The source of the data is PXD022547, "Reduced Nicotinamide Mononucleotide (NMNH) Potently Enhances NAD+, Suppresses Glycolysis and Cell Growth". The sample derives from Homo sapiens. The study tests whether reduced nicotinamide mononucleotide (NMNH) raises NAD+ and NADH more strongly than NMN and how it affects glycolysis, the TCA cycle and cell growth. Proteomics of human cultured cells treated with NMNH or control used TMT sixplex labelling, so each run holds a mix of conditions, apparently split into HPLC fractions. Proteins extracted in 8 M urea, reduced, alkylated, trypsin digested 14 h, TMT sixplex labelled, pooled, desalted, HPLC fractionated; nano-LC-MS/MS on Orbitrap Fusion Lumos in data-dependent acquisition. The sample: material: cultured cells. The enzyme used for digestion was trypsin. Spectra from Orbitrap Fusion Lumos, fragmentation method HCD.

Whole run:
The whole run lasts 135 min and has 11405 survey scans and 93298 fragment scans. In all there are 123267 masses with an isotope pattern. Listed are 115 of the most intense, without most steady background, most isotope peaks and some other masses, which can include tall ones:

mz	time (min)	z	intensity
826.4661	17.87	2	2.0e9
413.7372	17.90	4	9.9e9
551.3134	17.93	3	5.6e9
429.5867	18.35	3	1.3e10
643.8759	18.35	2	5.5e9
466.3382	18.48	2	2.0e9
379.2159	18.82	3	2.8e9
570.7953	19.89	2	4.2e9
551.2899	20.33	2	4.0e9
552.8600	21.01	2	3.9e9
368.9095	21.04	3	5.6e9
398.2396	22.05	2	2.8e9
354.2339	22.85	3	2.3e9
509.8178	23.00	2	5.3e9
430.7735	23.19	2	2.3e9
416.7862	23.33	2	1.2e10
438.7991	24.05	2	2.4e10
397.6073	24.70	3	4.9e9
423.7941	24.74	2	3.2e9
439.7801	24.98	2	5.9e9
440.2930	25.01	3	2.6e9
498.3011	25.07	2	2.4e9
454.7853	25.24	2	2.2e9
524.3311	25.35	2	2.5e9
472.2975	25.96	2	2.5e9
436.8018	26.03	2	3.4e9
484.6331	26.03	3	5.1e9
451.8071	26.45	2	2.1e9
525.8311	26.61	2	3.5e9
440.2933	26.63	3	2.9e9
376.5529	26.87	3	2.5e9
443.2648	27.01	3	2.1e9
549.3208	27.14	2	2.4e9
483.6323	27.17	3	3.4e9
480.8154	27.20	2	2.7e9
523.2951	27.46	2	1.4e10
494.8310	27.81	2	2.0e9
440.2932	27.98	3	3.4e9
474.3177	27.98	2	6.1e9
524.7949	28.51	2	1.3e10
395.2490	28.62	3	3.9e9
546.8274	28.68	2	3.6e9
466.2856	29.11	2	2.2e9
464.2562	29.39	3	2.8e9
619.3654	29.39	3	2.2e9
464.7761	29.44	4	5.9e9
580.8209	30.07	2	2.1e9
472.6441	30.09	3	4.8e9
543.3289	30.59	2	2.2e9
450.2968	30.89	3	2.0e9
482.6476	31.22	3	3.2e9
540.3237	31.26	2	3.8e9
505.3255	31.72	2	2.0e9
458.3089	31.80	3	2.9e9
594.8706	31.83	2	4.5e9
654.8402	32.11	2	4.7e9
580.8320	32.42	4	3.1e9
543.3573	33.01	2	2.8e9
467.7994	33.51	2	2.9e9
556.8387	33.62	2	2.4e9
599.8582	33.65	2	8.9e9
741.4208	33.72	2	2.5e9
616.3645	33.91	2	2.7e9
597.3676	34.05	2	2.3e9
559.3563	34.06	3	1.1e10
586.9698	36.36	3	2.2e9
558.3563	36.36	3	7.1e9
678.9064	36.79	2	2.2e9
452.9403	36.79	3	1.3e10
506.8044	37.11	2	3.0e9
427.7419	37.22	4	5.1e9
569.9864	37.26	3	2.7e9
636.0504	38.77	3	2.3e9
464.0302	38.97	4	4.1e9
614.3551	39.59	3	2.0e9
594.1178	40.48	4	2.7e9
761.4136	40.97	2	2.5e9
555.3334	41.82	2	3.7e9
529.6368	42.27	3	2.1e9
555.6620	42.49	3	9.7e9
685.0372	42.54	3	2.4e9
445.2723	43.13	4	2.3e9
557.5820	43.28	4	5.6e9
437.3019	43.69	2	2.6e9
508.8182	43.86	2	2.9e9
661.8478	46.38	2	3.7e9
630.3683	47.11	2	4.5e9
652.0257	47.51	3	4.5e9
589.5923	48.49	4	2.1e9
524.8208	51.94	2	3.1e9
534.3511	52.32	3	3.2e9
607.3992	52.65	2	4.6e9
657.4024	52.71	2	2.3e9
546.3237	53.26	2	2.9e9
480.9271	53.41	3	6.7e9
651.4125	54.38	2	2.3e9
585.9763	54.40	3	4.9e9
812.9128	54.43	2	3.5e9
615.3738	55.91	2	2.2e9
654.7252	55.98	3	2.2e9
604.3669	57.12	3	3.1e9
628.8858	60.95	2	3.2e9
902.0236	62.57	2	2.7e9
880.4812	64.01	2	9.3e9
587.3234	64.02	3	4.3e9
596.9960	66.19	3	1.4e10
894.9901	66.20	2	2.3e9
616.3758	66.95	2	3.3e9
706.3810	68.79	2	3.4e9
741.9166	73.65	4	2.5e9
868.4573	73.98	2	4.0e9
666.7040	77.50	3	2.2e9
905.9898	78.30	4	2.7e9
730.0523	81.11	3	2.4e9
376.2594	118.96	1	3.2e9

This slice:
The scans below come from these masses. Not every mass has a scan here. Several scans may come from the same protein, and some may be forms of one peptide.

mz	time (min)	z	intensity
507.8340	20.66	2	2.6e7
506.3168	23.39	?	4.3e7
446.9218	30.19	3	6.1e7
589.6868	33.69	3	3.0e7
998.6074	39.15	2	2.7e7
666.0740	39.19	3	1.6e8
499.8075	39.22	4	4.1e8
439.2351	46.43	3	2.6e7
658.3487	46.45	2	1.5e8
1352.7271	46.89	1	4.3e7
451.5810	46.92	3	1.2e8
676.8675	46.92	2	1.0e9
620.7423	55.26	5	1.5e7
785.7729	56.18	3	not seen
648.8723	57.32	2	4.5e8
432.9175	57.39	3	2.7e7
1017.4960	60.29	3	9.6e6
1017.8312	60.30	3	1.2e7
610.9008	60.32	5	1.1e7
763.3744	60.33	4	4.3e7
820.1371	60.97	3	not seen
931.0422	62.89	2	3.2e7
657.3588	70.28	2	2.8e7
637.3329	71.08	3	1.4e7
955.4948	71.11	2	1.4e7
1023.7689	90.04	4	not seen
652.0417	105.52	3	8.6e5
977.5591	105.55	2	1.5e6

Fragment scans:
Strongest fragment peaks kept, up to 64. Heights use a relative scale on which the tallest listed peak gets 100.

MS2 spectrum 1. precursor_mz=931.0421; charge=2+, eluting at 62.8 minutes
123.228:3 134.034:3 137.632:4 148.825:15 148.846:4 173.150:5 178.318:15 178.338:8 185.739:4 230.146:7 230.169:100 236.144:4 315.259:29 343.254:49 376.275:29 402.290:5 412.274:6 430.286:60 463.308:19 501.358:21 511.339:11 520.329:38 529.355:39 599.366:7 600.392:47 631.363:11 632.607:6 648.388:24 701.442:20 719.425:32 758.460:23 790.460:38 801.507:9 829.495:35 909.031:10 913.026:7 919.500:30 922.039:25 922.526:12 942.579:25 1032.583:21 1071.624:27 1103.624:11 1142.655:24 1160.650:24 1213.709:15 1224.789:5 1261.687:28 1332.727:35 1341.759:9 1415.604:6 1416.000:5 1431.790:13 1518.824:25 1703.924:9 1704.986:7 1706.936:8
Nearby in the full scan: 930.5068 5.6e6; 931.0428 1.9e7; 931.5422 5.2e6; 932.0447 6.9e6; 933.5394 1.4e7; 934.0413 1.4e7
Matched peaks: 376.275 = y1 +K(+229.16), 463.308 = y2 +S, 520.329 = y3 +G, 648.388 = y4 +Q, 719.425 = y5 +A, 790.460 = y6 +A, 919.500 = y7 +E, 1032.583 = y8 +L, 1103.624 = y9 +A, 1160.650 = y10 +G, 1261.687 = y11 +T, 1332.727 = y12 +A, 1431.790 = y13 +V, 1518.824 = y14 +S, 343.254 = b1 +(+229.16)-I, 430.286 = b2 +S, 529.355 = b3 +V, 600.392 = b4 +A, 701.442 = b5 +T, 758.460 = b6 +G, 829.495 = b7 +A, 942.579 = b8 +L, 1071.624 = b9 +E, 1142.655 = b10 +A, 1213.709 = b11 +A, 1341.759 = b12 +Q, 412.274 = b2-H2O, 511.339 = b3-H2O, 315.259 = a1, 402.290 = a2, 501.358 = a3, 801.507 = a7, 922.039 = prec-H2O 2+, 922.526 = prec-NH3 2+, 230.169 = cleaved tag
Best hit: (+229.16)-ISVATGALEAAQGSK(+229.16) (99%)
From: Host cell factor 1 (HCFC1, P51610)

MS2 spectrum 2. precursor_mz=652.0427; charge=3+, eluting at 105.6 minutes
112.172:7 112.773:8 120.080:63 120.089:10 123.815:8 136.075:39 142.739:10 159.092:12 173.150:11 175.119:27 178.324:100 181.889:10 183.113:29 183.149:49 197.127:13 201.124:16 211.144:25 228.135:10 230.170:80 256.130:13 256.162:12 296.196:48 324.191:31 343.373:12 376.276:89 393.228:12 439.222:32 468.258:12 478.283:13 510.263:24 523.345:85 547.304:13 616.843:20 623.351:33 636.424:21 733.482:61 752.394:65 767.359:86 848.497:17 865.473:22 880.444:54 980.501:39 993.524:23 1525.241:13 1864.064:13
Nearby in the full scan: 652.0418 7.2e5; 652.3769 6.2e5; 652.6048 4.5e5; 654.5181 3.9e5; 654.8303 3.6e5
Matched peaks: 376.276 = y1 +K(+229.16), 523.345 = y2 +F, 636.424 = y3 +I, 733.482 = y4 +P, 848.497 = y5 +D, 478.283 = b2 +(+229.16)-TF, 767.359 = b4 +C(+57.02)Q(+0.98), 880.444 = b5 +L, 993.524 = b6 +I, 120.080 = immonium F, 230.170 = cleaved tag
Best hit: (+229.16)-TFC(+57.02)Q(+0.98)LILDPIFK(+229.16) (99%)
From: Elongation factor 2 (EEF2, P13639)

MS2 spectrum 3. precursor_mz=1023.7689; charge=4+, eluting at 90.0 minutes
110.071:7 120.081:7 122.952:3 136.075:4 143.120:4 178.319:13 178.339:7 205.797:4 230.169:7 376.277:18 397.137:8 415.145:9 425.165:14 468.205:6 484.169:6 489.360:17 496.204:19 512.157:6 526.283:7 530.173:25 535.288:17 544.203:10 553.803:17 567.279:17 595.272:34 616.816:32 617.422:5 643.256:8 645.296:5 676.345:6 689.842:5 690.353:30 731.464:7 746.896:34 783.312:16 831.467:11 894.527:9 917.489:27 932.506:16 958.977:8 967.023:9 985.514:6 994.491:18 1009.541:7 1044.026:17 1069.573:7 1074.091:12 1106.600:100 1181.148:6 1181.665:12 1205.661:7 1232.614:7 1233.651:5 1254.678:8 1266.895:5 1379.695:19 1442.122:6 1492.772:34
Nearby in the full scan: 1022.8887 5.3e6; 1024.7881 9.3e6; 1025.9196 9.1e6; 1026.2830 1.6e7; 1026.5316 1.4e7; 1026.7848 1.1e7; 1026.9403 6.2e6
Matched peaks: 376.277 = y1 +K(+229.16), 489.360 = y2 +L, 617.422 = y3 +Q, 731.464 = y4 +N, 894.527 = y5 +Y, 1009.541 = y6 +D, 1106.600 = y7 +P, 553.803 = y7 2+, 1205.661 = y8 +V, 831.467 = b6, 932.506 = b7 +T, 1069.573 = b8 +H, 535.288 = b8 2+, 1232.614 = b9 +Y, 616.816 = b9 2+, 1379.695 = b10 +F, 690.353 = b10 2+, 1492.772 = b11 +L, 746.896 = b11 2+, 958.977 = b15 2+, 994.491 = b16 2+ +A, 1044.026 = b17 2+ +V, 526.283 = b8-H2O 2+, 415.145 = internal-PSDD, 425.165 = internal-PPDD, 496.204 = internal-PPDDA, 530.173 = internal-PSDDD, 595.272 = internal-PPDDAV, 643.256 = internal-PSDDDL, 110.071 = immonium H, 120.081 = immonium F, 136.075 = immonium Y, 230.169 = cleaved tag
Best hit: (+229.16)-GTNVMVTHYFLPPDDAVPSDDDLGTVPDYNQLK(+229.16) (90%)
From: Host cell factor 1 (HCFC1, P51610)

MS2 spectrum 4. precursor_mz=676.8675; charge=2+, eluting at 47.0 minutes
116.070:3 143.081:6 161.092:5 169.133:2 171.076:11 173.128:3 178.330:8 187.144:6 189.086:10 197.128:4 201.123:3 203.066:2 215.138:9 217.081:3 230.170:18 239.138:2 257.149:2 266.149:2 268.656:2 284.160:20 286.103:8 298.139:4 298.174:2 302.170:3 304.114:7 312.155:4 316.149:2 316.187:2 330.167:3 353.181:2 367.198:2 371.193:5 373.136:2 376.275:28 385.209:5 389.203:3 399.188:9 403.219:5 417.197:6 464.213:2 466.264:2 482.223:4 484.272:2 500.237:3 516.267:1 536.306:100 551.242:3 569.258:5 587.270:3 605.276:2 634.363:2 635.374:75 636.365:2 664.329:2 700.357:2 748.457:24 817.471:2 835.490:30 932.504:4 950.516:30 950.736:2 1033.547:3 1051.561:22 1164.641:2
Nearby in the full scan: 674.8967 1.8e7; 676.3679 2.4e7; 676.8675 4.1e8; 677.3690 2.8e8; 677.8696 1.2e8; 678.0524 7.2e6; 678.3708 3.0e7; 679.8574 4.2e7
Matched peaks: 376.275 = y1 +K(+229.16), 536.306 = y2 +C(+57.02), 635.374 = y3 +V, 748.457 = y4 +L, 835.490 = y5 +S, 950.516 = y6 +D, 1051.561 = y7 +T, 1164.641 = y8 +L, 189.086 = b2 +ST, 302.170 = b3 +L, 403.219 = b4 +T, 605.276 = b6 +DS, 817.471 = y5-H2O, 932.504 = y6-H2O, 1033.547 = y7-H2O, 171.076 = b2-H2O, 284.160 = b3-H2O, 385.209 = b4-H2O, 500.237 = b5-H2O, 587.270 = b6-H2O, 700.357 = b7-H2O, 161.092 = a2, 173.128 = internal-SL-CO, 187.144 = internal-TL-CO, 197.128 = internal-TL-H2O, 201.123 = internal-SL, 203.066 = internal-DS, 215.138 = internal-TL, 217.081 = internal-TD, 286.103 = internal-TDS-H2O, 298.139 = internal-DSL-H2O, 298.174 = internal-TLT-H2O, 304.114 = internal-TDS, 312.155 = internal-LTD-H2O, 316.149 = internal-DSL, 316.187 = internal-TLT, 330.167 = internal-LTD, 417.197 = internal-LTDS, 230.170 = cleaved tag
Best hit: STLTDSLVC(+57.02)K(+229.16) (99%)
From: Elongation factor 2 (EEF2, P13639)

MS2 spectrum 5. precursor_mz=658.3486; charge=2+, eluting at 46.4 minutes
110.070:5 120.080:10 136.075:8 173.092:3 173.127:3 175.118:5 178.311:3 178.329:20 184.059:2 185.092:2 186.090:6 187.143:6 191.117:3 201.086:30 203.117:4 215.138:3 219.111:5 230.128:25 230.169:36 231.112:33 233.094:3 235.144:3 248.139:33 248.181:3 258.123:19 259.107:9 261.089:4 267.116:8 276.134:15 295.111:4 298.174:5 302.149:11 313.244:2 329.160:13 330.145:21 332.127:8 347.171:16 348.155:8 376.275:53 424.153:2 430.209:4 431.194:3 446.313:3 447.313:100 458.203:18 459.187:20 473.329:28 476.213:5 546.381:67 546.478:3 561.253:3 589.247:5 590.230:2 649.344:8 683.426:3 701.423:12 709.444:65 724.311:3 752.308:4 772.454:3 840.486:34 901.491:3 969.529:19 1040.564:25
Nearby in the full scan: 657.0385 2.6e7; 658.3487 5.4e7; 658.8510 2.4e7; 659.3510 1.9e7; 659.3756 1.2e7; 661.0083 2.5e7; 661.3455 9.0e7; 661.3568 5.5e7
Matched peaks: 376.275 = y1 +K(+229.16), 447.313 = y2 +A, 546.381 = y3 +V, 709.444 = y4 +Y, 840.486 = y5 +M, 969.529 = y6 +E, 1040.564 = y7 +A, 276.134 = b2 +QF, 347.171 = b3 +A, 476.213 = b4 +E, 258.123 = b2-H2O, 259.107 = b2-NH3, 329.160 = b3-H2O, 330.145 = b3-NH3, 458.203 = b4-H2O, 459.187 = b4-NH3, 589.247 = b5-H2O, 590.230 = b5-NH3, 752.308 = b6-H2O, 248.139 = a2, 649.344 = prec-H2O 2+, 173.092 = internal-AE-CO, 191.117 = internal-FA-CO, 201.086 = internal-AE, 219.111 = internal-FA, 233.094 = internal-EM-CO, 261.089 = internal-EM, 267.116 = internal-MY-CO, 295.111 = internal-MY, 332.127 = internal-AEM, 348.155 = internal-FAE, 424.153 = internal-EMY, 120.080 = immonium F, 136.075 = immonium Y, 230.169 = cleaved tag
Best hit: QFAEMYVAK(+229.16) (99%)
From: Elongation factor 2 (EEF2, P13639)

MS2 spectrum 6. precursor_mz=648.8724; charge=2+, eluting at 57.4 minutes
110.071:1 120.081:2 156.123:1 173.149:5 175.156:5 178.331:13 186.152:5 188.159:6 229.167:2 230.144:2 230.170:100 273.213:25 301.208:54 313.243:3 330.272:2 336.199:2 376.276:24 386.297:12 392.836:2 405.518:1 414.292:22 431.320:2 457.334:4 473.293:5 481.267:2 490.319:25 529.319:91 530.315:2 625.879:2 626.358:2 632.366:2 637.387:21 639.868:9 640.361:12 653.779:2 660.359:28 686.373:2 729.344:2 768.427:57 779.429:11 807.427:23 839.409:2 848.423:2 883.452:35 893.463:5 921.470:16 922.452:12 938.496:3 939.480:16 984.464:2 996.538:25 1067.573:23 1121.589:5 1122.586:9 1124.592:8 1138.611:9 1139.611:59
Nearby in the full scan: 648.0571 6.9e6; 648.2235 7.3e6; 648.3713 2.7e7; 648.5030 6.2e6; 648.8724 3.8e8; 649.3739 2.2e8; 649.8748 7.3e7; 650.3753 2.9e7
Matched peaks: 376.276 = y1 +K(+229.16), 490.319 = y2 +N, 637.387 = y3 +F, 768.427 = y4 +M, 883.452 = y5 +D, 996.538 = y6 +I, 301.208 = b1 +(+229.16)-A, 414.292 = b2 +I, 529.319 = b3 +D, 660.359 = b4 +M, 807.427 = b5 +F, 921.470 = b6 +N, 473.293 = y2-NH3, 273.213 = a1, 386.297 = a2, 632.366 = a4, 779.429 = a5, 639.868 = prec-H2O 2+, 640.361 = prec-NH3 2+, 120.081 = immonium F, 230.170 = cleaved tag
Best hit: (+229.16)-AIDMFNK(+229.16) (99%)
From: Mitochondrial import receptor subunit TOM70 (TOMM70, O94826)

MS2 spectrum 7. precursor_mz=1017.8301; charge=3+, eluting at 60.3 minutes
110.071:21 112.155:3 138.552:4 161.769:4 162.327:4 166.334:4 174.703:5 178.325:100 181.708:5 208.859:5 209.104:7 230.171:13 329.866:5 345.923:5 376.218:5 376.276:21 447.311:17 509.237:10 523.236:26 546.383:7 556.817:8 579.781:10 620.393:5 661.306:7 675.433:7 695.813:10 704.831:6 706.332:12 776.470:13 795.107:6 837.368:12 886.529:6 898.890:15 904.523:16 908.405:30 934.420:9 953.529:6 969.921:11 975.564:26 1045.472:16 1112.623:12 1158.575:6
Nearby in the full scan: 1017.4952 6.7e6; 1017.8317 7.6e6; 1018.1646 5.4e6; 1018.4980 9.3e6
Matched peaks: 376.276 = y1 +K(+229.16), 447.311 = y2 +A, 546.383 = y3 +V, 675.433 = y4 +E, 776.470 = y5 +T, 904.523 = y6 +Q, 975.564 = y7 +A, 1112.623 = y8 +H, 556.817 = y8 2+, 706.332 = b4, 837.368 = b5 +M, 908.405 = b6 +A, 1045.472 = b7 +H, 523.236 = b7 2+, 579.781 = b8 2+ +L, 661.306 = b9 2+ +Y, 704.831 = b10 2+ +S, 898.890 = b13 2+ +LC(+57.02)D, 934.420 = b14 2+ +A, 969.921 = b15 2+ +A, 886.529 = y6-H2O, 695.813 = b10-H2O 2+, 209.104 = internal-AH, 110.071 = immonium H, 230.171 = cleaved tag
Best hit: (+229.16)-SEMEMAHLYSLC(+57.02)DAAHAQTEVAK(+229.16) via the M+1 peak (99%)
From: Mitochondrial import receptor subunit TOM70 (TOMM70, O94826)

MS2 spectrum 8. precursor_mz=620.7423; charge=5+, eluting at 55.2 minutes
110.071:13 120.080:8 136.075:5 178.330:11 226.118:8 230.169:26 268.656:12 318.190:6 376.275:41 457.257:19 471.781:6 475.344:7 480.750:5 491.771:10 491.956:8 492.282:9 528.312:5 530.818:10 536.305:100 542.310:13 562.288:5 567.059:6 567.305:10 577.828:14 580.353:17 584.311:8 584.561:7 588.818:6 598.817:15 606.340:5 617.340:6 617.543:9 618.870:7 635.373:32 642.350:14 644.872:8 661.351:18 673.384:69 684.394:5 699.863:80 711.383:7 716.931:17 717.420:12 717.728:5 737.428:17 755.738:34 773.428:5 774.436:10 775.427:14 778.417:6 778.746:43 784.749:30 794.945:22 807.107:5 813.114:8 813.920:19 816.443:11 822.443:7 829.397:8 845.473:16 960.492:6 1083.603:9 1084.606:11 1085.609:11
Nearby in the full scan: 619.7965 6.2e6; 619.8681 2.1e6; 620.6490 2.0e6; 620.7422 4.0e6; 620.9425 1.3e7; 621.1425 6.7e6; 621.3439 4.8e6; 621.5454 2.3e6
Relative to scan 4, the neutral mass is about 1746.95 Da heavier. Shared peaks include that scan's y1, y2 and y3.
Matched peaks: 376.275 = y1 +K(+229.16), 536.305 = y2 +C(+57.02), 268.656 = y2 2+, 635.373 = y3 +V, 318.190 = y3 2+, 562.288 = b3 +(+229.16)-NMS, 661.351 = b4 +V, 774.436 = b5 +I, 845.473 = b6 +A, 491.771 = b7 2+ +H, 598.817 = b9 2+ +VD, 755.738 = b17 3+, 784.749 = b18 3+ +S, 822.443 = b19 3+ +L, 617.340 = prec-NH3 5+, 110.071 = immonium H, 230.169 = cleaved tag, 617.543 = prec-NH3 5+ isotope
Best hit: (+229.16)-NMSVIAHVDHGK(+229.16)STLTDSLVC(+57.02)K(+229.16) (99%)
From: Elongation factor 2 (EEF2, P13639)

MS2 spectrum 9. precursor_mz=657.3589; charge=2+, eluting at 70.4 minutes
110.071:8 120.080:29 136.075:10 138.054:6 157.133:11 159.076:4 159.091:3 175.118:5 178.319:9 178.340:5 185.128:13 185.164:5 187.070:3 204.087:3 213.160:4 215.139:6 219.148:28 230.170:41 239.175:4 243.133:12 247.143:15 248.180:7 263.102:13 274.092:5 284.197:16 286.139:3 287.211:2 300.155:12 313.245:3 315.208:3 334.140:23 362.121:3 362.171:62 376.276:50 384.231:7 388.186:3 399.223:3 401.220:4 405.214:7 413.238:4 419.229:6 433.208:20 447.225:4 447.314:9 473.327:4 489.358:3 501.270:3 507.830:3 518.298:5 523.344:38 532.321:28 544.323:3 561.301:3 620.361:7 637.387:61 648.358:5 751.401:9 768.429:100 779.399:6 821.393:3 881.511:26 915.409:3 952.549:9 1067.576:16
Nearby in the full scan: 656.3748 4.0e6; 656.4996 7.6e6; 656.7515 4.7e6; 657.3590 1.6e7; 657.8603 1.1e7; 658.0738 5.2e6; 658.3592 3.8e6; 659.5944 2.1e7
Matched peaks: 376.276 = y1 +K(+229.16), 523.344 = y2 +F, 637.387 = y3 +N, 768.429 = y4 +M, 881.511 = y5 +I, 952.549 = y6 +A, 1067.576 = y7 +D, 247.143 = b2 +VF, 362.171 = b3 +D, 433.208 = b4 +A, 620.361 = y3-NH3, 751.401 = y4-NH3, 219.148 = a2, 405.214 = a4, 648.358 = prec-H2O 2+, 157.133 = internal-AI-CO, 159.076 = internal-DA-CO, 185.128 = internal-AI, 187.070 = internal-DA, 263.102 = internal-FD, 300.155 = internal-DAI, 334.140 = internal-FDA, 447.225 = internal-FDAI, 120.080 = immonium F, 230.170 = cleaved tag
Best hit: VFDAIMNFK(+229.16) (99%)
From: Elongation factor 2 (EEF2, P13639)

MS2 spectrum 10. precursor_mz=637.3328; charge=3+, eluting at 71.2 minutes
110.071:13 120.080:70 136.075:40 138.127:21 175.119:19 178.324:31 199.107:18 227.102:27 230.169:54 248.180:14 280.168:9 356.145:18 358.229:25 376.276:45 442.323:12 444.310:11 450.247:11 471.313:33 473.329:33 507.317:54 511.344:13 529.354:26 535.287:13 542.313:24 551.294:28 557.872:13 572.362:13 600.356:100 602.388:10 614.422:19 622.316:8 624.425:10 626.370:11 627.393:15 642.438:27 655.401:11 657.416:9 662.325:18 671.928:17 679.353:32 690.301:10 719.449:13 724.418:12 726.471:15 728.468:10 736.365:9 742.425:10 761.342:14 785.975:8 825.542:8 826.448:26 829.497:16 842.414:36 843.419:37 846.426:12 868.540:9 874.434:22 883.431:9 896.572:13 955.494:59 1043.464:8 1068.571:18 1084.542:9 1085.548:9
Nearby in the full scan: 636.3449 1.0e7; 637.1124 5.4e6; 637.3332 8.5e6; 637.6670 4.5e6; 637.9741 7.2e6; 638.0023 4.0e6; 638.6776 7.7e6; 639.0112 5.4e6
Matched peaks: 175.119 = y1 +R, 450.247 = y3 +FQ, 551.294 = y4 +T, 679.353 = y5 +Q, 842.414 = y6 +Y, 1084.542 = y8 +EL, 358.229 = b1 +(+229.16)-Q, 471.313 = b2 +L, 600.356 = b3 +E, 826.448 = b5 +PE, 955.494 = b6 +E, 1068.571 = b7 +L, 662.325 = y5-NH3, 572.362 = a3, 356.145 = internal-EPE, 120.080 = immonium F, 136.075 = immonium Y, 230.169 = cleaved tag, 843.419 = y6 isotope, 1085.548 = y8 isotope
Best hit: (+229.16)-QLEPEELYQTFQR (99%)
From: Elongation factor 2 (EEF2, P13639)

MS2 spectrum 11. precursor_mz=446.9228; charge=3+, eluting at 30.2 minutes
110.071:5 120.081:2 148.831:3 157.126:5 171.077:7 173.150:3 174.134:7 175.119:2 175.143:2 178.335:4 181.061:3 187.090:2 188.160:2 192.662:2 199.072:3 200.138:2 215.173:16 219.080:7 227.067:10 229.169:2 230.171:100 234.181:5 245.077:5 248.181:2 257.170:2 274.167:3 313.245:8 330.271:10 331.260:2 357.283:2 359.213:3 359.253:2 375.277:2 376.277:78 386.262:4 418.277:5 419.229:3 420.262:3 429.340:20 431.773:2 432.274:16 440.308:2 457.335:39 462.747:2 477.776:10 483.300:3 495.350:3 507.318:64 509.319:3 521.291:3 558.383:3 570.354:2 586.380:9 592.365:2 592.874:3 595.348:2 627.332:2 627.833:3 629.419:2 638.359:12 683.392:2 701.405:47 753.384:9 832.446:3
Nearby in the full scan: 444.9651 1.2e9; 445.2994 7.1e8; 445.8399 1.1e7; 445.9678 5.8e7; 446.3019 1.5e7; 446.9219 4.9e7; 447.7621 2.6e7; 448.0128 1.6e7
Matched peaks: 376.277 = y1 +K(+229.16), 507.318 = y2 +M, 638.359 = y3 +M, 753.384 = y4 +D, 457.335 = b2 +K(+229.16)V, 229.169 = b2 2+, 586.380 = b3 +E, 701.405 = b4 +D, 832.446 = b5 +M, 359.253 = y1-NH3, 440.308 = b2-NH3, 683.392 = b4-H2O, 330.271 = a1, 429.340 = a2, 558.383 = a3, 227.067 = internal-ED-H2O, 245.077 = internal-ED, 230.171 = cleaved tag
Best hit: K(+229.16)VEDMMK(+229.16) (60%) or (+229.16)-KVEDMMK(+229.16) (10%)
The doubt is over which residue is modified.
From: Elongation factor 2 (EEF2, P13639), if the peptide is right

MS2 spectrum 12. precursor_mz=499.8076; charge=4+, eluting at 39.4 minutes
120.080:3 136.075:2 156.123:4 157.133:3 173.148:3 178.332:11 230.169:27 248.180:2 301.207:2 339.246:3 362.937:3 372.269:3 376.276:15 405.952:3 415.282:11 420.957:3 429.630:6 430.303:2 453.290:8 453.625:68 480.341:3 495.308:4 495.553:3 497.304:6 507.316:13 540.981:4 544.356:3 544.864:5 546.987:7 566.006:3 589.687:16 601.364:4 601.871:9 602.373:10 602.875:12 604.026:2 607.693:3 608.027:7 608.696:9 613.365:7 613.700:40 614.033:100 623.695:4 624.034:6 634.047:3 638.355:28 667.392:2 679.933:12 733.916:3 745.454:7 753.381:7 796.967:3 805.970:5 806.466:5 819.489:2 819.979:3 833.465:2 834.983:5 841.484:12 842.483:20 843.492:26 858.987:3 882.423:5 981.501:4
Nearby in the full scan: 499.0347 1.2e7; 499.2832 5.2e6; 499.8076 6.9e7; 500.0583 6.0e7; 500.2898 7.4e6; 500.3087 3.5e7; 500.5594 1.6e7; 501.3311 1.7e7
Matched peaks: 376.276 = y1 +K(+229.16), 507.316 = y2 +M, 638.355 = y3 +M, 753.381 = y4 +D, 882.423 = y5 +E, 981.501 = y6 +V, 566.006 = y8 3+ +K(+229.16)K(+229.16), 301.207 = b1 +(+229.16)-A, 339.246 = b3 3+ +K(+229.16)K(+229.16), 372.269 = b4 3+ +V, 415.282 = b5 3+ +E, 679.933 = b6 2+ +D, 453.625 = b6 3+, 745.454 = b7 2+ +M, 497.304 = b7 3+, 540.981 = b8 3+ +M, 495.308 = prec-H2O 4+, 495.553 = prec-NH3 4+, 230.169 = cleaved tag
Best hit: (+229.16)-AK(+229.16)K(+229.16)VEDMMK(+229.16) (99%)
From: Elongation factor 2 (EEF2, P13639)

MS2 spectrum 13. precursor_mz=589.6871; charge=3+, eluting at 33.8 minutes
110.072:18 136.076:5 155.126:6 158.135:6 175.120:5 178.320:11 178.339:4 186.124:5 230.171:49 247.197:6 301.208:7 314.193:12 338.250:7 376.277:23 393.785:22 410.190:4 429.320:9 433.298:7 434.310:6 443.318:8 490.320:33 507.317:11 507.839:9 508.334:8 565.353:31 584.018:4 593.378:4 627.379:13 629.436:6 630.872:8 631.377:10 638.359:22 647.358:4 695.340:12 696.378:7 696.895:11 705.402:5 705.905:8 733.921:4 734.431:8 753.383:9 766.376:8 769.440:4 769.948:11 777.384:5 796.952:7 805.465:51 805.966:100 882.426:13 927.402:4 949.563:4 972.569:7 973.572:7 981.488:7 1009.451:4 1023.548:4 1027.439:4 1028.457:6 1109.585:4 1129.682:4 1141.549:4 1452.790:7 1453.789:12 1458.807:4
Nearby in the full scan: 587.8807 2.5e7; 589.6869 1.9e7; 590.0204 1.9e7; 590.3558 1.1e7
Compared with scan 12, this peptide measures about 229.16 Da lighter. Shared peaks include scan 12's y1, y2, y3, y4, y5 and y6. Shifted by that mass, divided by the ion's charge: scan 12's b6 2+ to 565.353, b7 2+ to 630.872.
Matched peaks: 376.277 = y1 +K(+229.16), 507.317 = y2 +M, 638.359 = y3 +M, 753.383 = y4 +D, 882.426 = y5 +E, 981.488 = y6 +V, 393.785 = b3 2+ +AK(+229.16)K(+229.16), 443.318 = b4 2+ +V, 507.839 = b5 2+ +E, 565.353 = b6 2+ +D, 630.872 = b7 2+ +M, 434.310 = b4-H2O 2+, 584.018 = prec-NH3 3+, 230.171 = cleaved tag, 631.377 = b7 2+ isotope
Best hit: AK(+229.16)K(+229.16)VEDMMK(+229.16) (99%)
From: Elongation factor 2 (EEF2, P13639)

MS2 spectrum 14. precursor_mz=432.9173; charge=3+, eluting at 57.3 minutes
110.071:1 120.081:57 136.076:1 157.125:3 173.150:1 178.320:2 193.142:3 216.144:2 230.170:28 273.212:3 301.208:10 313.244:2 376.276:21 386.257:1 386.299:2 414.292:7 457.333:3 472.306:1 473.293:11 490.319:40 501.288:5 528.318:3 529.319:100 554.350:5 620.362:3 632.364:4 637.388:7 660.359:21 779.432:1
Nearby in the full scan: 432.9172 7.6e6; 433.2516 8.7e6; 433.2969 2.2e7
The same neutral mass as scan 6, at another charge and at about the same time. Recurring here: scan 6's b1, b2, b3, b4, y1, y2 and y3.
Matched peaks: 376.276 = y1 +K(+229.16), 490.319 = y2 +N, 637.388 = y3 +F, 301.208 = b1 +(+229.16)-A, 414.292 = b2 +I, 529.319 = b3 +D, 660.359 = b4 +M, 472.306 = y2-H2O, 473.293 = y2-NH3, 620.362 = y3-NH3, 273.212 = a1, 386.299 = a2, 632.364 = a4, 120.081 = immonium F, 230.170 = cleaved tag
Best hit: (+229.16)-AIDMFNK(+229.16) (99%)
From: Mitochondrial import receptor subunit TOM70 (TOMM70, O94826)

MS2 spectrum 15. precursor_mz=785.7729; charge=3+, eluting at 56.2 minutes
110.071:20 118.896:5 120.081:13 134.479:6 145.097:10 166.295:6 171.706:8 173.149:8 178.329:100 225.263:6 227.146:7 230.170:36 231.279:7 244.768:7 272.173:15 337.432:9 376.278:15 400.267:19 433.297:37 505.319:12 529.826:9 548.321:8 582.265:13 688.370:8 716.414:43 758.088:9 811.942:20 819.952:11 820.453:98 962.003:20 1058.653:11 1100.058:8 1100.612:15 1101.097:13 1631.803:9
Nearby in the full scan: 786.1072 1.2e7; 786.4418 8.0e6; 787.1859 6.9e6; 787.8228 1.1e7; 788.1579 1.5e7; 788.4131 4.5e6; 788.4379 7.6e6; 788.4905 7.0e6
Matched peaks: 376.278 = y1 +K(+229.16), 433.297 = y2 +G, 548.321 = y3 +N(+0.98), 716.414 = y5 +PA, 1058.653 = b5, 529.826 = b5 2+, 820.453 = b9 2+, 962.003 = b12 2+ +PAN(+0.98), 811.942 = b9-NH3 2+, 582.265 = internal-DRYF, 120.081 = immonium F, 230.170 = cleaved tag
Best hit: (+229.16)-K(+229.16)LWGDRYFDPAN(+0.98)GK(+229.16) (85%)
From: Elongation factor 2 (EEF2, P13639)

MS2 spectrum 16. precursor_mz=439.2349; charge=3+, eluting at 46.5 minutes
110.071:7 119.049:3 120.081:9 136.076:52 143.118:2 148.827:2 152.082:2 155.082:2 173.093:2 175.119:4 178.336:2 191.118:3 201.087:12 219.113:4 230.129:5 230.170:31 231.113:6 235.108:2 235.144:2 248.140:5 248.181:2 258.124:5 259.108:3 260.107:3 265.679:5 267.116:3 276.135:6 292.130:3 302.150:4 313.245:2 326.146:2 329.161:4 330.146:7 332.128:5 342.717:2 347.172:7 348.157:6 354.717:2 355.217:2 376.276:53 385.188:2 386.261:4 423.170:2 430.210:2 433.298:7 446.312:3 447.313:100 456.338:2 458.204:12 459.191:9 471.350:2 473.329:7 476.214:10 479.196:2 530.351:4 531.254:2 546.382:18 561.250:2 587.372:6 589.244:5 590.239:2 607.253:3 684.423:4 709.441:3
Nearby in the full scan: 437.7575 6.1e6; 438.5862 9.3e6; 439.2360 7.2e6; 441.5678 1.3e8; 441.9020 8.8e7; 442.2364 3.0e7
The same neutral mass as scan 5, at another charge and at about the same time. Recurring here: that scan's b2, b3, b4, y1, y2, y3 and y4.
Matched peaks: 376.276 = y1 +K(+229.16), 447.313 = y2 +A, 546.382 = y3 +V, 709.441 = y4 +Y, 276.135 = b2 +QF, 347.172 = b3 +A, 476.214 = b4 +E, 607.253 = b5 +M, 258.124 = b2-H2O, 259.108 = b2-NH3, 329.161 = b3-H2O, 330.146 = b3-NH3, 458.204 = b4-H2O, 459.191 = b4-NH3, 589.244 = b5-H2O, 248.140 = a2, 173.093 = internal-AE-CO, 191.118 = internal-FA-CO, 201.087 = internal-AE, 219.113 = internal-FA, 332.128 = internal-AEM, 348.157 = internal-FAE, 479.196 = internal-FAEM, 120.081 = immonium F, 136.076 = immonium Y, 230.170 = cleaved tag
Best hit: QFAEMYVAK(+229.16) (99%)
From: Elongation factor 2 (EEF2, P13639)

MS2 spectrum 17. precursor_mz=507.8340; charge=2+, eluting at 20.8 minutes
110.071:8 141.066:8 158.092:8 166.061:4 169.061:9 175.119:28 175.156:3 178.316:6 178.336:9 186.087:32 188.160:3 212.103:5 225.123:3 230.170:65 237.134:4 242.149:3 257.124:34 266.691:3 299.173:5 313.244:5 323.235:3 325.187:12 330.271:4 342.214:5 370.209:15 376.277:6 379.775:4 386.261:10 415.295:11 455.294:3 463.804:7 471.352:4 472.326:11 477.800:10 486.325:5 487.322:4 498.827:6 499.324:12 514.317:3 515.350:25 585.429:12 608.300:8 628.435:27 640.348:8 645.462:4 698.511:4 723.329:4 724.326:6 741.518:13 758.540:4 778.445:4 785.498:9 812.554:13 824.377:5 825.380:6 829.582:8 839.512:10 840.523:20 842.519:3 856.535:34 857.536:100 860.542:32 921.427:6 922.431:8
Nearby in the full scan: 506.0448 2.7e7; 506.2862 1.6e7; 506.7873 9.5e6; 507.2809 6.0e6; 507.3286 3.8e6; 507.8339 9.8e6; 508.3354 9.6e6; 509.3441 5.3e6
Matched peaks: 175.119 = y1 +R, 645.462 = y3 +IK(+229.16), 758.540 = y4 +L, 379.775 = y4 2+, 829.582 = y5 +A, 415.295 = y5 2+, 186.087 = b2 +AN, 257.124 = b3 +A, 370.209 = b4 +L, 515.350 = y2-NH3, 628.435 = y3-NH3, 741.518 = y4-NH3, 812.554 = y5-NH3, 463.804 = y6-NH3 2+, 169.061 = b2-NH3, 158.092 = a2, 342.214 = a4, 498.827 = prec-H2O 2+, 499.324 = prec-NH3 2+, 299.173 = internal-NAL, 230.170 = cleaved tag
Best hit: ANALIK(+229.16)R (80%)
From: Mitochondrial import receptor subunit TOM70 (TOMM70, O94826), if the peptide is right

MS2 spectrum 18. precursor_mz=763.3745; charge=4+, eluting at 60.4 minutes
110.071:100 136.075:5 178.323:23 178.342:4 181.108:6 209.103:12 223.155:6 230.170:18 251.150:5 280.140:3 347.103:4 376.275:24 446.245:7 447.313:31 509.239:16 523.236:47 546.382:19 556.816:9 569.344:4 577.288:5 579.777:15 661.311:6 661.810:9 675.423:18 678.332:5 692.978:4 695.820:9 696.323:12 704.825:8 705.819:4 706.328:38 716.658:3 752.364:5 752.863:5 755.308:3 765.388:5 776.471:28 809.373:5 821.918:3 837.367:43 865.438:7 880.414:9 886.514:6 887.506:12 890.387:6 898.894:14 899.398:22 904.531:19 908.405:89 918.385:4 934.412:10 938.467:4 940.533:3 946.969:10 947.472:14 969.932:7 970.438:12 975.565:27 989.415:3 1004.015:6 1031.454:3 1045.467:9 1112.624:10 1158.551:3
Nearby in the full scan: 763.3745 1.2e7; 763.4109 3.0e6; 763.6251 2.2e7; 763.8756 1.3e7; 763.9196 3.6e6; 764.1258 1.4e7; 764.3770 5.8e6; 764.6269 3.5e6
Matched peaks: 376.275 = y1 +K(+229.16), 447.313 = y2 +A, 546.382 = y3 +V, 675.423 = y4 +E, 776.471 = y5 +T, 904.531 = y6 +Q, 975.565 = y7 +A, 1112.624 = y8 +H, 556.816 = y8 2+, 765.388 = y12 2+, 821.918 = y13 2+ +L, 865.438 = y14 2+ +S, 946.969 = y15 2+ +Y, 446.245 = b2 +(+229.16)-SE, 577.288 = b3 +M, 706.328 = b4 +E, 837.367 = b5 +M, 908.405 = b6 +A, 1045.467 = b7 +H, 523.236 = b7 2+, 1158.551 = b8 +L, 579.777 = b8 2+, 661.311 = b9 2+ +Y, 704.825 = b10 2+ +S, 898.894 = b13 2+ +LC(+57.02)D, 934.412 = b14 2+ +A, 969.932 = b15 2+ +A, 886.514 = y6-H2O, 887.506 = y6-NH3, 938.467 = y15-NH3 2+, 890.387 = b6-H2O, 695.820 = b10-H2O 2+, 752.364 = b11-H2O 2+, 678.332 = a4, 809.373 = a5, 880.414 = a6, 181.108 = internal-AH-CO, 209.103 = internal-AH, 223.155 = internal-HL-CO, 251.150 = internal-HL, 280.140 = internal-AAH, 347.103 = internal-C(+57.02)DA, 110.071 = immonium H, 136.075 = immonium Y, 230.170 = cleaved tag, 661.810 = b9 2+ isotope, 696.323 = b10-H2O 2+ isotope, 752.863 = b11-H2O 2+ isotope, 899.398 = b13 2+ isotope, 947.472 = y15 2+ isotope, 970.438 = b15 2+ isotope
Best hit: (+229.16)-SEMEMAHLYSLC(+57.02)DAAHAQTEVAK(+229.16) (99%)
From: Mitochondrial import receptor subunit TOM70 (TOMM70, O94826)

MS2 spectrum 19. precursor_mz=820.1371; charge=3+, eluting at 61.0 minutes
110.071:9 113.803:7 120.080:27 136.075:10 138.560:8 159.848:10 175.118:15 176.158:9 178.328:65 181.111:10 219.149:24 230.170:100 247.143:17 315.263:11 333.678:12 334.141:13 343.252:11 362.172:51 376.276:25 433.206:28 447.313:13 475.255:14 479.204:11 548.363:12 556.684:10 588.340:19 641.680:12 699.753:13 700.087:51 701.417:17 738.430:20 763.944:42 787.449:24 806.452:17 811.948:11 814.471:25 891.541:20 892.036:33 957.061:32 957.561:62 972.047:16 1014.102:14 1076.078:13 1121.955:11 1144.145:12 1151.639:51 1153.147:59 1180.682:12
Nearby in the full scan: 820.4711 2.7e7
Relative to scan 9, this peptide measures about 1144.69 Da heavier. The peaks in common include scan 9's b2, b3, b4 and y1.
Matched peaks: 376.276 = y1 +K(+229.16), 447.313 = y2 +A, 548.363 = y3 +T, 806.452 = y5 +EE, 891.541 = y9 2+, 957.061 = y10 2+ +M, 699.753 = y12 3+ +AI, 247.143 = b2 +VF, 362.172 = b3 +D, 433.206 = b4 +A, 219.149 = a2, 814.471 = prec-NH3 3+, 334.141 = internal-FDA, 120.080 = immonium F, 230.170 = cleaved tag, 892.036 = y9 2+ isotope, 957.561 = y10 2+ isotope
Best hit: VFDAIMNFK(+229.16)K(+229.16)EETAK(+229.16) (99%)
From: Elongation factor 2 (EEF2, P13639)

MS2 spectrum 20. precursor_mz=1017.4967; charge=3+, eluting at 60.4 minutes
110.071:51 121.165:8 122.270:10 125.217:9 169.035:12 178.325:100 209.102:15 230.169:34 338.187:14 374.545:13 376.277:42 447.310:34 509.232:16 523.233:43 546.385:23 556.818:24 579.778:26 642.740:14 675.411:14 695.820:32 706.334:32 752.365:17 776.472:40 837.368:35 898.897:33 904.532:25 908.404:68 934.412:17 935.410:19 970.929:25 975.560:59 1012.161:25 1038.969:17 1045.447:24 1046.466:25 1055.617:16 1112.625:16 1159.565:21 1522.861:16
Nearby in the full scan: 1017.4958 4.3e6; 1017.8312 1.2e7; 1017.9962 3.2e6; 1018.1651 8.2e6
The same neutral mass as scan 18, in a different charge state and at about the same time. Shared peaks include that scan's y2, y3, y4, y5, y6, y7, y8 and y8 2+.
Matched peaks: 376.277 = y1 +K(+229.16), 447.310 = y2 +A, 546.385 = y3 +V, 675.411 = y4 +E, 776.472 = y5 +T, 904.532 = y6 +Q, 975.560 = y7 +A, 1112.625 = y8 +H, 556.818 = y8 2+, 706.334 = b4, 837.368 = b5 +M, 908.404 = b6 +A, 1045.447 = b7 +H, 523.233 = b7 2+, 579.778 = b8 2+ +L, 898.897 = b13 2+, 934.412 = b14 2+ +A, 695.820 = b10-H2O 2+, 752.365 = b11-H2O 2+, 209.102 = internal-AH, 110.071 = immonium H, 230.169 = cleaved tag
Best hit: (+229.16)-SEMEMAHLYSLC(+57.02)DAAHAQTEVAK(+229.16) (99%)
From: Mitochondrial import receptor subunit TOM70 (TOMM70, O94826)

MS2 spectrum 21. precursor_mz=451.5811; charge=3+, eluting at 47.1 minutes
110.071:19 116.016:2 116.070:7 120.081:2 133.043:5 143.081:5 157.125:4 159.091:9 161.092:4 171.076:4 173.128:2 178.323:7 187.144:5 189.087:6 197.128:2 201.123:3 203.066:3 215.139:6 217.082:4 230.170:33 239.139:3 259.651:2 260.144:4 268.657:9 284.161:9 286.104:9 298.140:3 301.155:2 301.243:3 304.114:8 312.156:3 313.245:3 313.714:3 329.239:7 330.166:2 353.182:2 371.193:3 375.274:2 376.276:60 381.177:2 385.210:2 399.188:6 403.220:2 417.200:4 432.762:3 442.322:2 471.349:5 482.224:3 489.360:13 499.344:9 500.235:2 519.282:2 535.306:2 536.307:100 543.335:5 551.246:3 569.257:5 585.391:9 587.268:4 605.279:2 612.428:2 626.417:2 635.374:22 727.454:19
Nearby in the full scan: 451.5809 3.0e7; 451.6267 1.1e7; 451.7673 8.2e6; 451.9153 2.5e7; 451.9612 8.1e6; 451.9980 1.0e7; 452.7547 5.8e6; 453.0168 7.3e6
The same neutral mass as scan 4, at another charge and at about the same time. Shared peaks include scan 4's b2, b4, b6, y1, y2 and y3.
Matched peaks: 376.276 = y1 +K(+229.16), 536.307 = y2 +C(+57.02), 268.657 = y2 2+, 635.374 = y3 +V, 189.087 = b2 +ST, 403.220 = b4 +LT, 605.279 = b6 +DS, 519.282 = y2-NH3, 260.144 = y2-NH3 2+, 171.076 = b2-H2O, 284.161 = b3-H2O, 385.210 = b4-H2O, 500.235 = b5-H2O, 587.268 = b6-H2O, 161.092 = a2, 173.128 = internal-SL-CO, 187.144 = internal-TL-CO, 197.128 = internal-TL-H2O, 201.123 = internal-SL, 203.066 = internal-DS, 215.139 = internal-TL, 217.082 = internal-TD, 286.104 = internal-TDS-H2O, 304.114 = internal-TDS, 312.156 = internal-LTD-H2O, 330.166 = internal-LTD, 417.200 = internal-LTDS, 133.043 = immonium C(cam), 230.170 = cleaved tag
Best hit: STLTDSLVC(+57.02)K(+229.16) (99%)
From: Elongation factor 2 (EEF2, P13639)

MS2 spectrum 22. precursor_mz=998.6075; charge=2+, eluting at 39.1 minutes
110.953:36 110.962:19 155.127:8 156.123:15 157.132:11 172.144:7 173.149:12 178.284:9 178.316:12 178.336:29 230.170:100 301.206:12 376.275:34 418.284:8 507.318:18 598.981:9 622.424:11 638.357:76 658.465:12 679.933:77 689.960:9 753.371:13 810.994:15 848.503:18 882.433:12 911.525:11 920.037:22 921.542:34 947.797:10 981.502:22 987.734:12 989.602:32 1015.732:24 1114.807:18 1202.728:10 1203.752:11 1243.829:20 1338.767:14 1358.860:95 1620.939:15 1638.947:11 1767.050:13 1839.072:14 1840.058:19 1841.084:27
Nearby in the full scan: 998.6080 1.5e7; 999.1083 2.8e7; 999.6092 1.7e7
The same neutral mass as scan 12, in a different charge state and at about the same time. The peaks in common include scan 12's b1, b6 2+, y1, y2, y3, y4, y5 and y6.
Matched peaks: 376.275 = y1 +K(+229.16), 507.318 = y2 +M, 638.357 = y3 +M, 753.371 = y4 +D, 882.433 = y5 +E, 981.502 = y6 +V, 1338.767 = y7 +K(+229.16), 848.503 = y8 2+ +K(+229.16), 301.206 = b1 +(+229.16)-A, 658.465 = b2 +K(+229.16), 1015.732 = b3 +K(+229.16), 1114.807 = b4 +V, 1243.829 = b5 +E, 622.424 = b5 2+, 1358.860 = b6 +D, 679.933 = b6 2+, 1620.939 = b8 +MM, 987.734 = a3, 989.602 = prec-H2O 2+, 230.170 = cleaved tag
Best hit: (+229.16)-AK(+229.16)K(+229.16)VEDMMK(+229.16) (99%)
From: Elongation factor 2 (EEF2, P13639)

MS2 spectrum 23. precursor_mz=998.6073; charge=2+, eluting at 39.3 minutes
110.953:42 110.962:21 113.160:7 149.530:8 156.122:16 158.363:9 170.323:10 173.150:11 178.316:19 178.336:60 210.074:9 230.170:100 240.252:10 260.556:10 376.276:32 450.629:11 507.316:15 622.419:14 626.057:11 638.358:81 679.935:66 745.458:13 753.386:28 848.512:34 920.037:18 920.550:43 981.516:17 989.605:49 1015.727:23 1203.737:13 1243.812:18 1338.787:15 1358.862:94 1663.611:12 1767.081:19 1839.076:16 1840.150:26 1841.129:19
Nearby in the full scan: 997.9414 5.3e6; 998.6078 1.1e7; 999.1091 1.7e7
The same precursor as scan 22 and at about the same time. Recurring here: scan 22's b5 2+, b6, b6 2+, y1, y2, y3, y4 and y8 2+.
Matched peaks: 376.276 = y1 +K(+229.16), 507.316 = y2 +M, 638.358 = y3 +M, 753.386 = y4 +D, 848.512 = y8 2+, 1015.727 = b3 +(+229.16)-AK(+229.16)K(+229.16), 1243.812 = b5 +VE, 622.419 = b5 2+, 1358.862 = b6 +D, 679.935 = b6 2+, 745.458 = b7 2+ +M, 989.605 = prec-H2O 2+, 230.170 = cleaved tag
Best hit: (+229.16)-AK(+229.16)K(+229.16)VEDMMK(+229.16) (99%)
From: Elongation factor 2 (EEF2, P13639)

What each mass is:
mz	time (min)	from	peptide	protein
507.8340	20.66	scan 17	ANALIK(+229.16)R (uncertain)	TOMM70, if the peptide is right
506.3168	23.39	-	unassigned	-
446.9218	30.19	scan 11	K(+229.16)VEDMMK(+229.16) (uncertain)	EEF2, if the peptide is right
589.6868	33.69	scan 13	AK(+229.16)K(+229.16)VEDMMK(+229.16)	EEF2
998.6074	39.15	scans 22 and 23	(+229.16)-AK(+229.16)K(+229.16)VEDMMK(+229.16)	EEF2
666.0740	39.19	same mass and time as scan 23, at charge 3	(+229.16)-AK(+229.16)K(+229.16)VEDMMK(+229.16)	EEF2
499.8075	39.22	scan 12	(+229.16)-AK(+229.16)K(+229.16)VEDMMK(+229.16)	EEF2
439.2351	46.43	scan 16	QFAEMYVAK(+229.16)	EEF2
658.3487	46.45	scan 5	QFAEMYVAK(+229.16)	EEF2
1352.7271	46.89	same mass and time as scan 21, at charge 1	STLTDSLVC(+57.02)K(+229.16)	EEF2
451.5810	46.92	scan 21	STLTDSLVC(+57.02)K(+229.16)	EEF2
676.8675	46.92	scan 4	STLTDSLVC(+57.02)K(+229.16)	EEF2
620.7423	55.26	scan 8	(+229.16)-NMSVIAHVDHGK(+229.16)STLTDSLVC(+57.02)K(+229.16)	EEF2
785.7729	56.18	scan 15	(+229.16)-K(+229.16)LWGDRYFDPAN(+0.98)GK(+229.16)	EEF2
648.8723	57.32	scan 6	(+229.16)-AIDMFNK(+229.16)	TOMM70
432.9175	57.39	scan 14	(+229.16)-AIDMFNK(+229.16)	TOMM70
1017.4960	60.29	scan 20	(+229.16)-SEMEMAHLYSLC(+57.02)DAAHAQTEVAK(+229.16)	TOMM70
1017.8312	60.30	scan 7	(+229.16)-SEMEMAHLYSLC(+57.02)DAAHAQTEVAK(+229.16) via the M+1 peak	TOMM70
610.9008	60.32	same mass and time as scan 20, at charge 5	(+229.16)-SEMEMAHLYSLC(+57.02)DAAHAQTEVAK(+229.16)	TOMM70
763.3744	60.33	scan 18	(+229.16)-SEMEMAHLYSLC(+57.02)DAAHAQTEVAK(+229.16)	TOMM70
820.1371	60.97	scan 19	VFDAIMNFK(+229.16)K(+229.16)EETAK(+229.16)	EEF2
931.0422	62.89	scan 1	(+229.16)-ISVATGALEAAQGSK(+229.16)	HCFC1
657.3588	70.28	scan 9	VFDAIMNFK(+229.16)	EEF2
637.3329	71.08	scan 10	(+229.16)-QLEPEELYQTFQR	EEF2
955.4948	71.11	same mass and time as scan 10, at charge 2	(+229.16)-QLEPEELYQTFQR	EEF2
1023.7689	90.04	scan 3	(+229.16)-GTNVMVTHYFLPPDDAVPSDDDLGTVPDYNQLK(+229.16)	HCFC1
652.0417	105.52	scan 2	(+229.16)-TFC(+57.02)Q(+0.98)LILDPIFK(+229.16)	EEF2
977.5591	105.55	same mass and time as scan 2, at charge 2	(+229.16)-TFC(+57.02)Q(+0.98)LILDPIFK(+229.16)	EEF2

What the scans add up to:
- Scans 1 and 3: 2 peptides of Host cell factor 1 (HCFC1, P51610). These scans cover residues 1149-1163 and 1820-1852 of its 2035 residues.
- Scans 2, 4, 5, 8, 9, 10, 12, 13, 15, 16, 19, 21, 22 and 23: 9 peptides of Elongation factor 2 (EEF2, P13639). These scans cover residues 21-42, 168-180, 227-235, 250-272 and 288-314 of its 858 residues. Scan 11 may belong here too.
- Scans 6, 7, 14, 18 and 20: 2 peptides of Mitochondrial import receptor subunit TOM70 (TOMM70, O94826). These scans cover residues 564-570 and 577-599 of its 608 residues. Scan 17 may belong here too.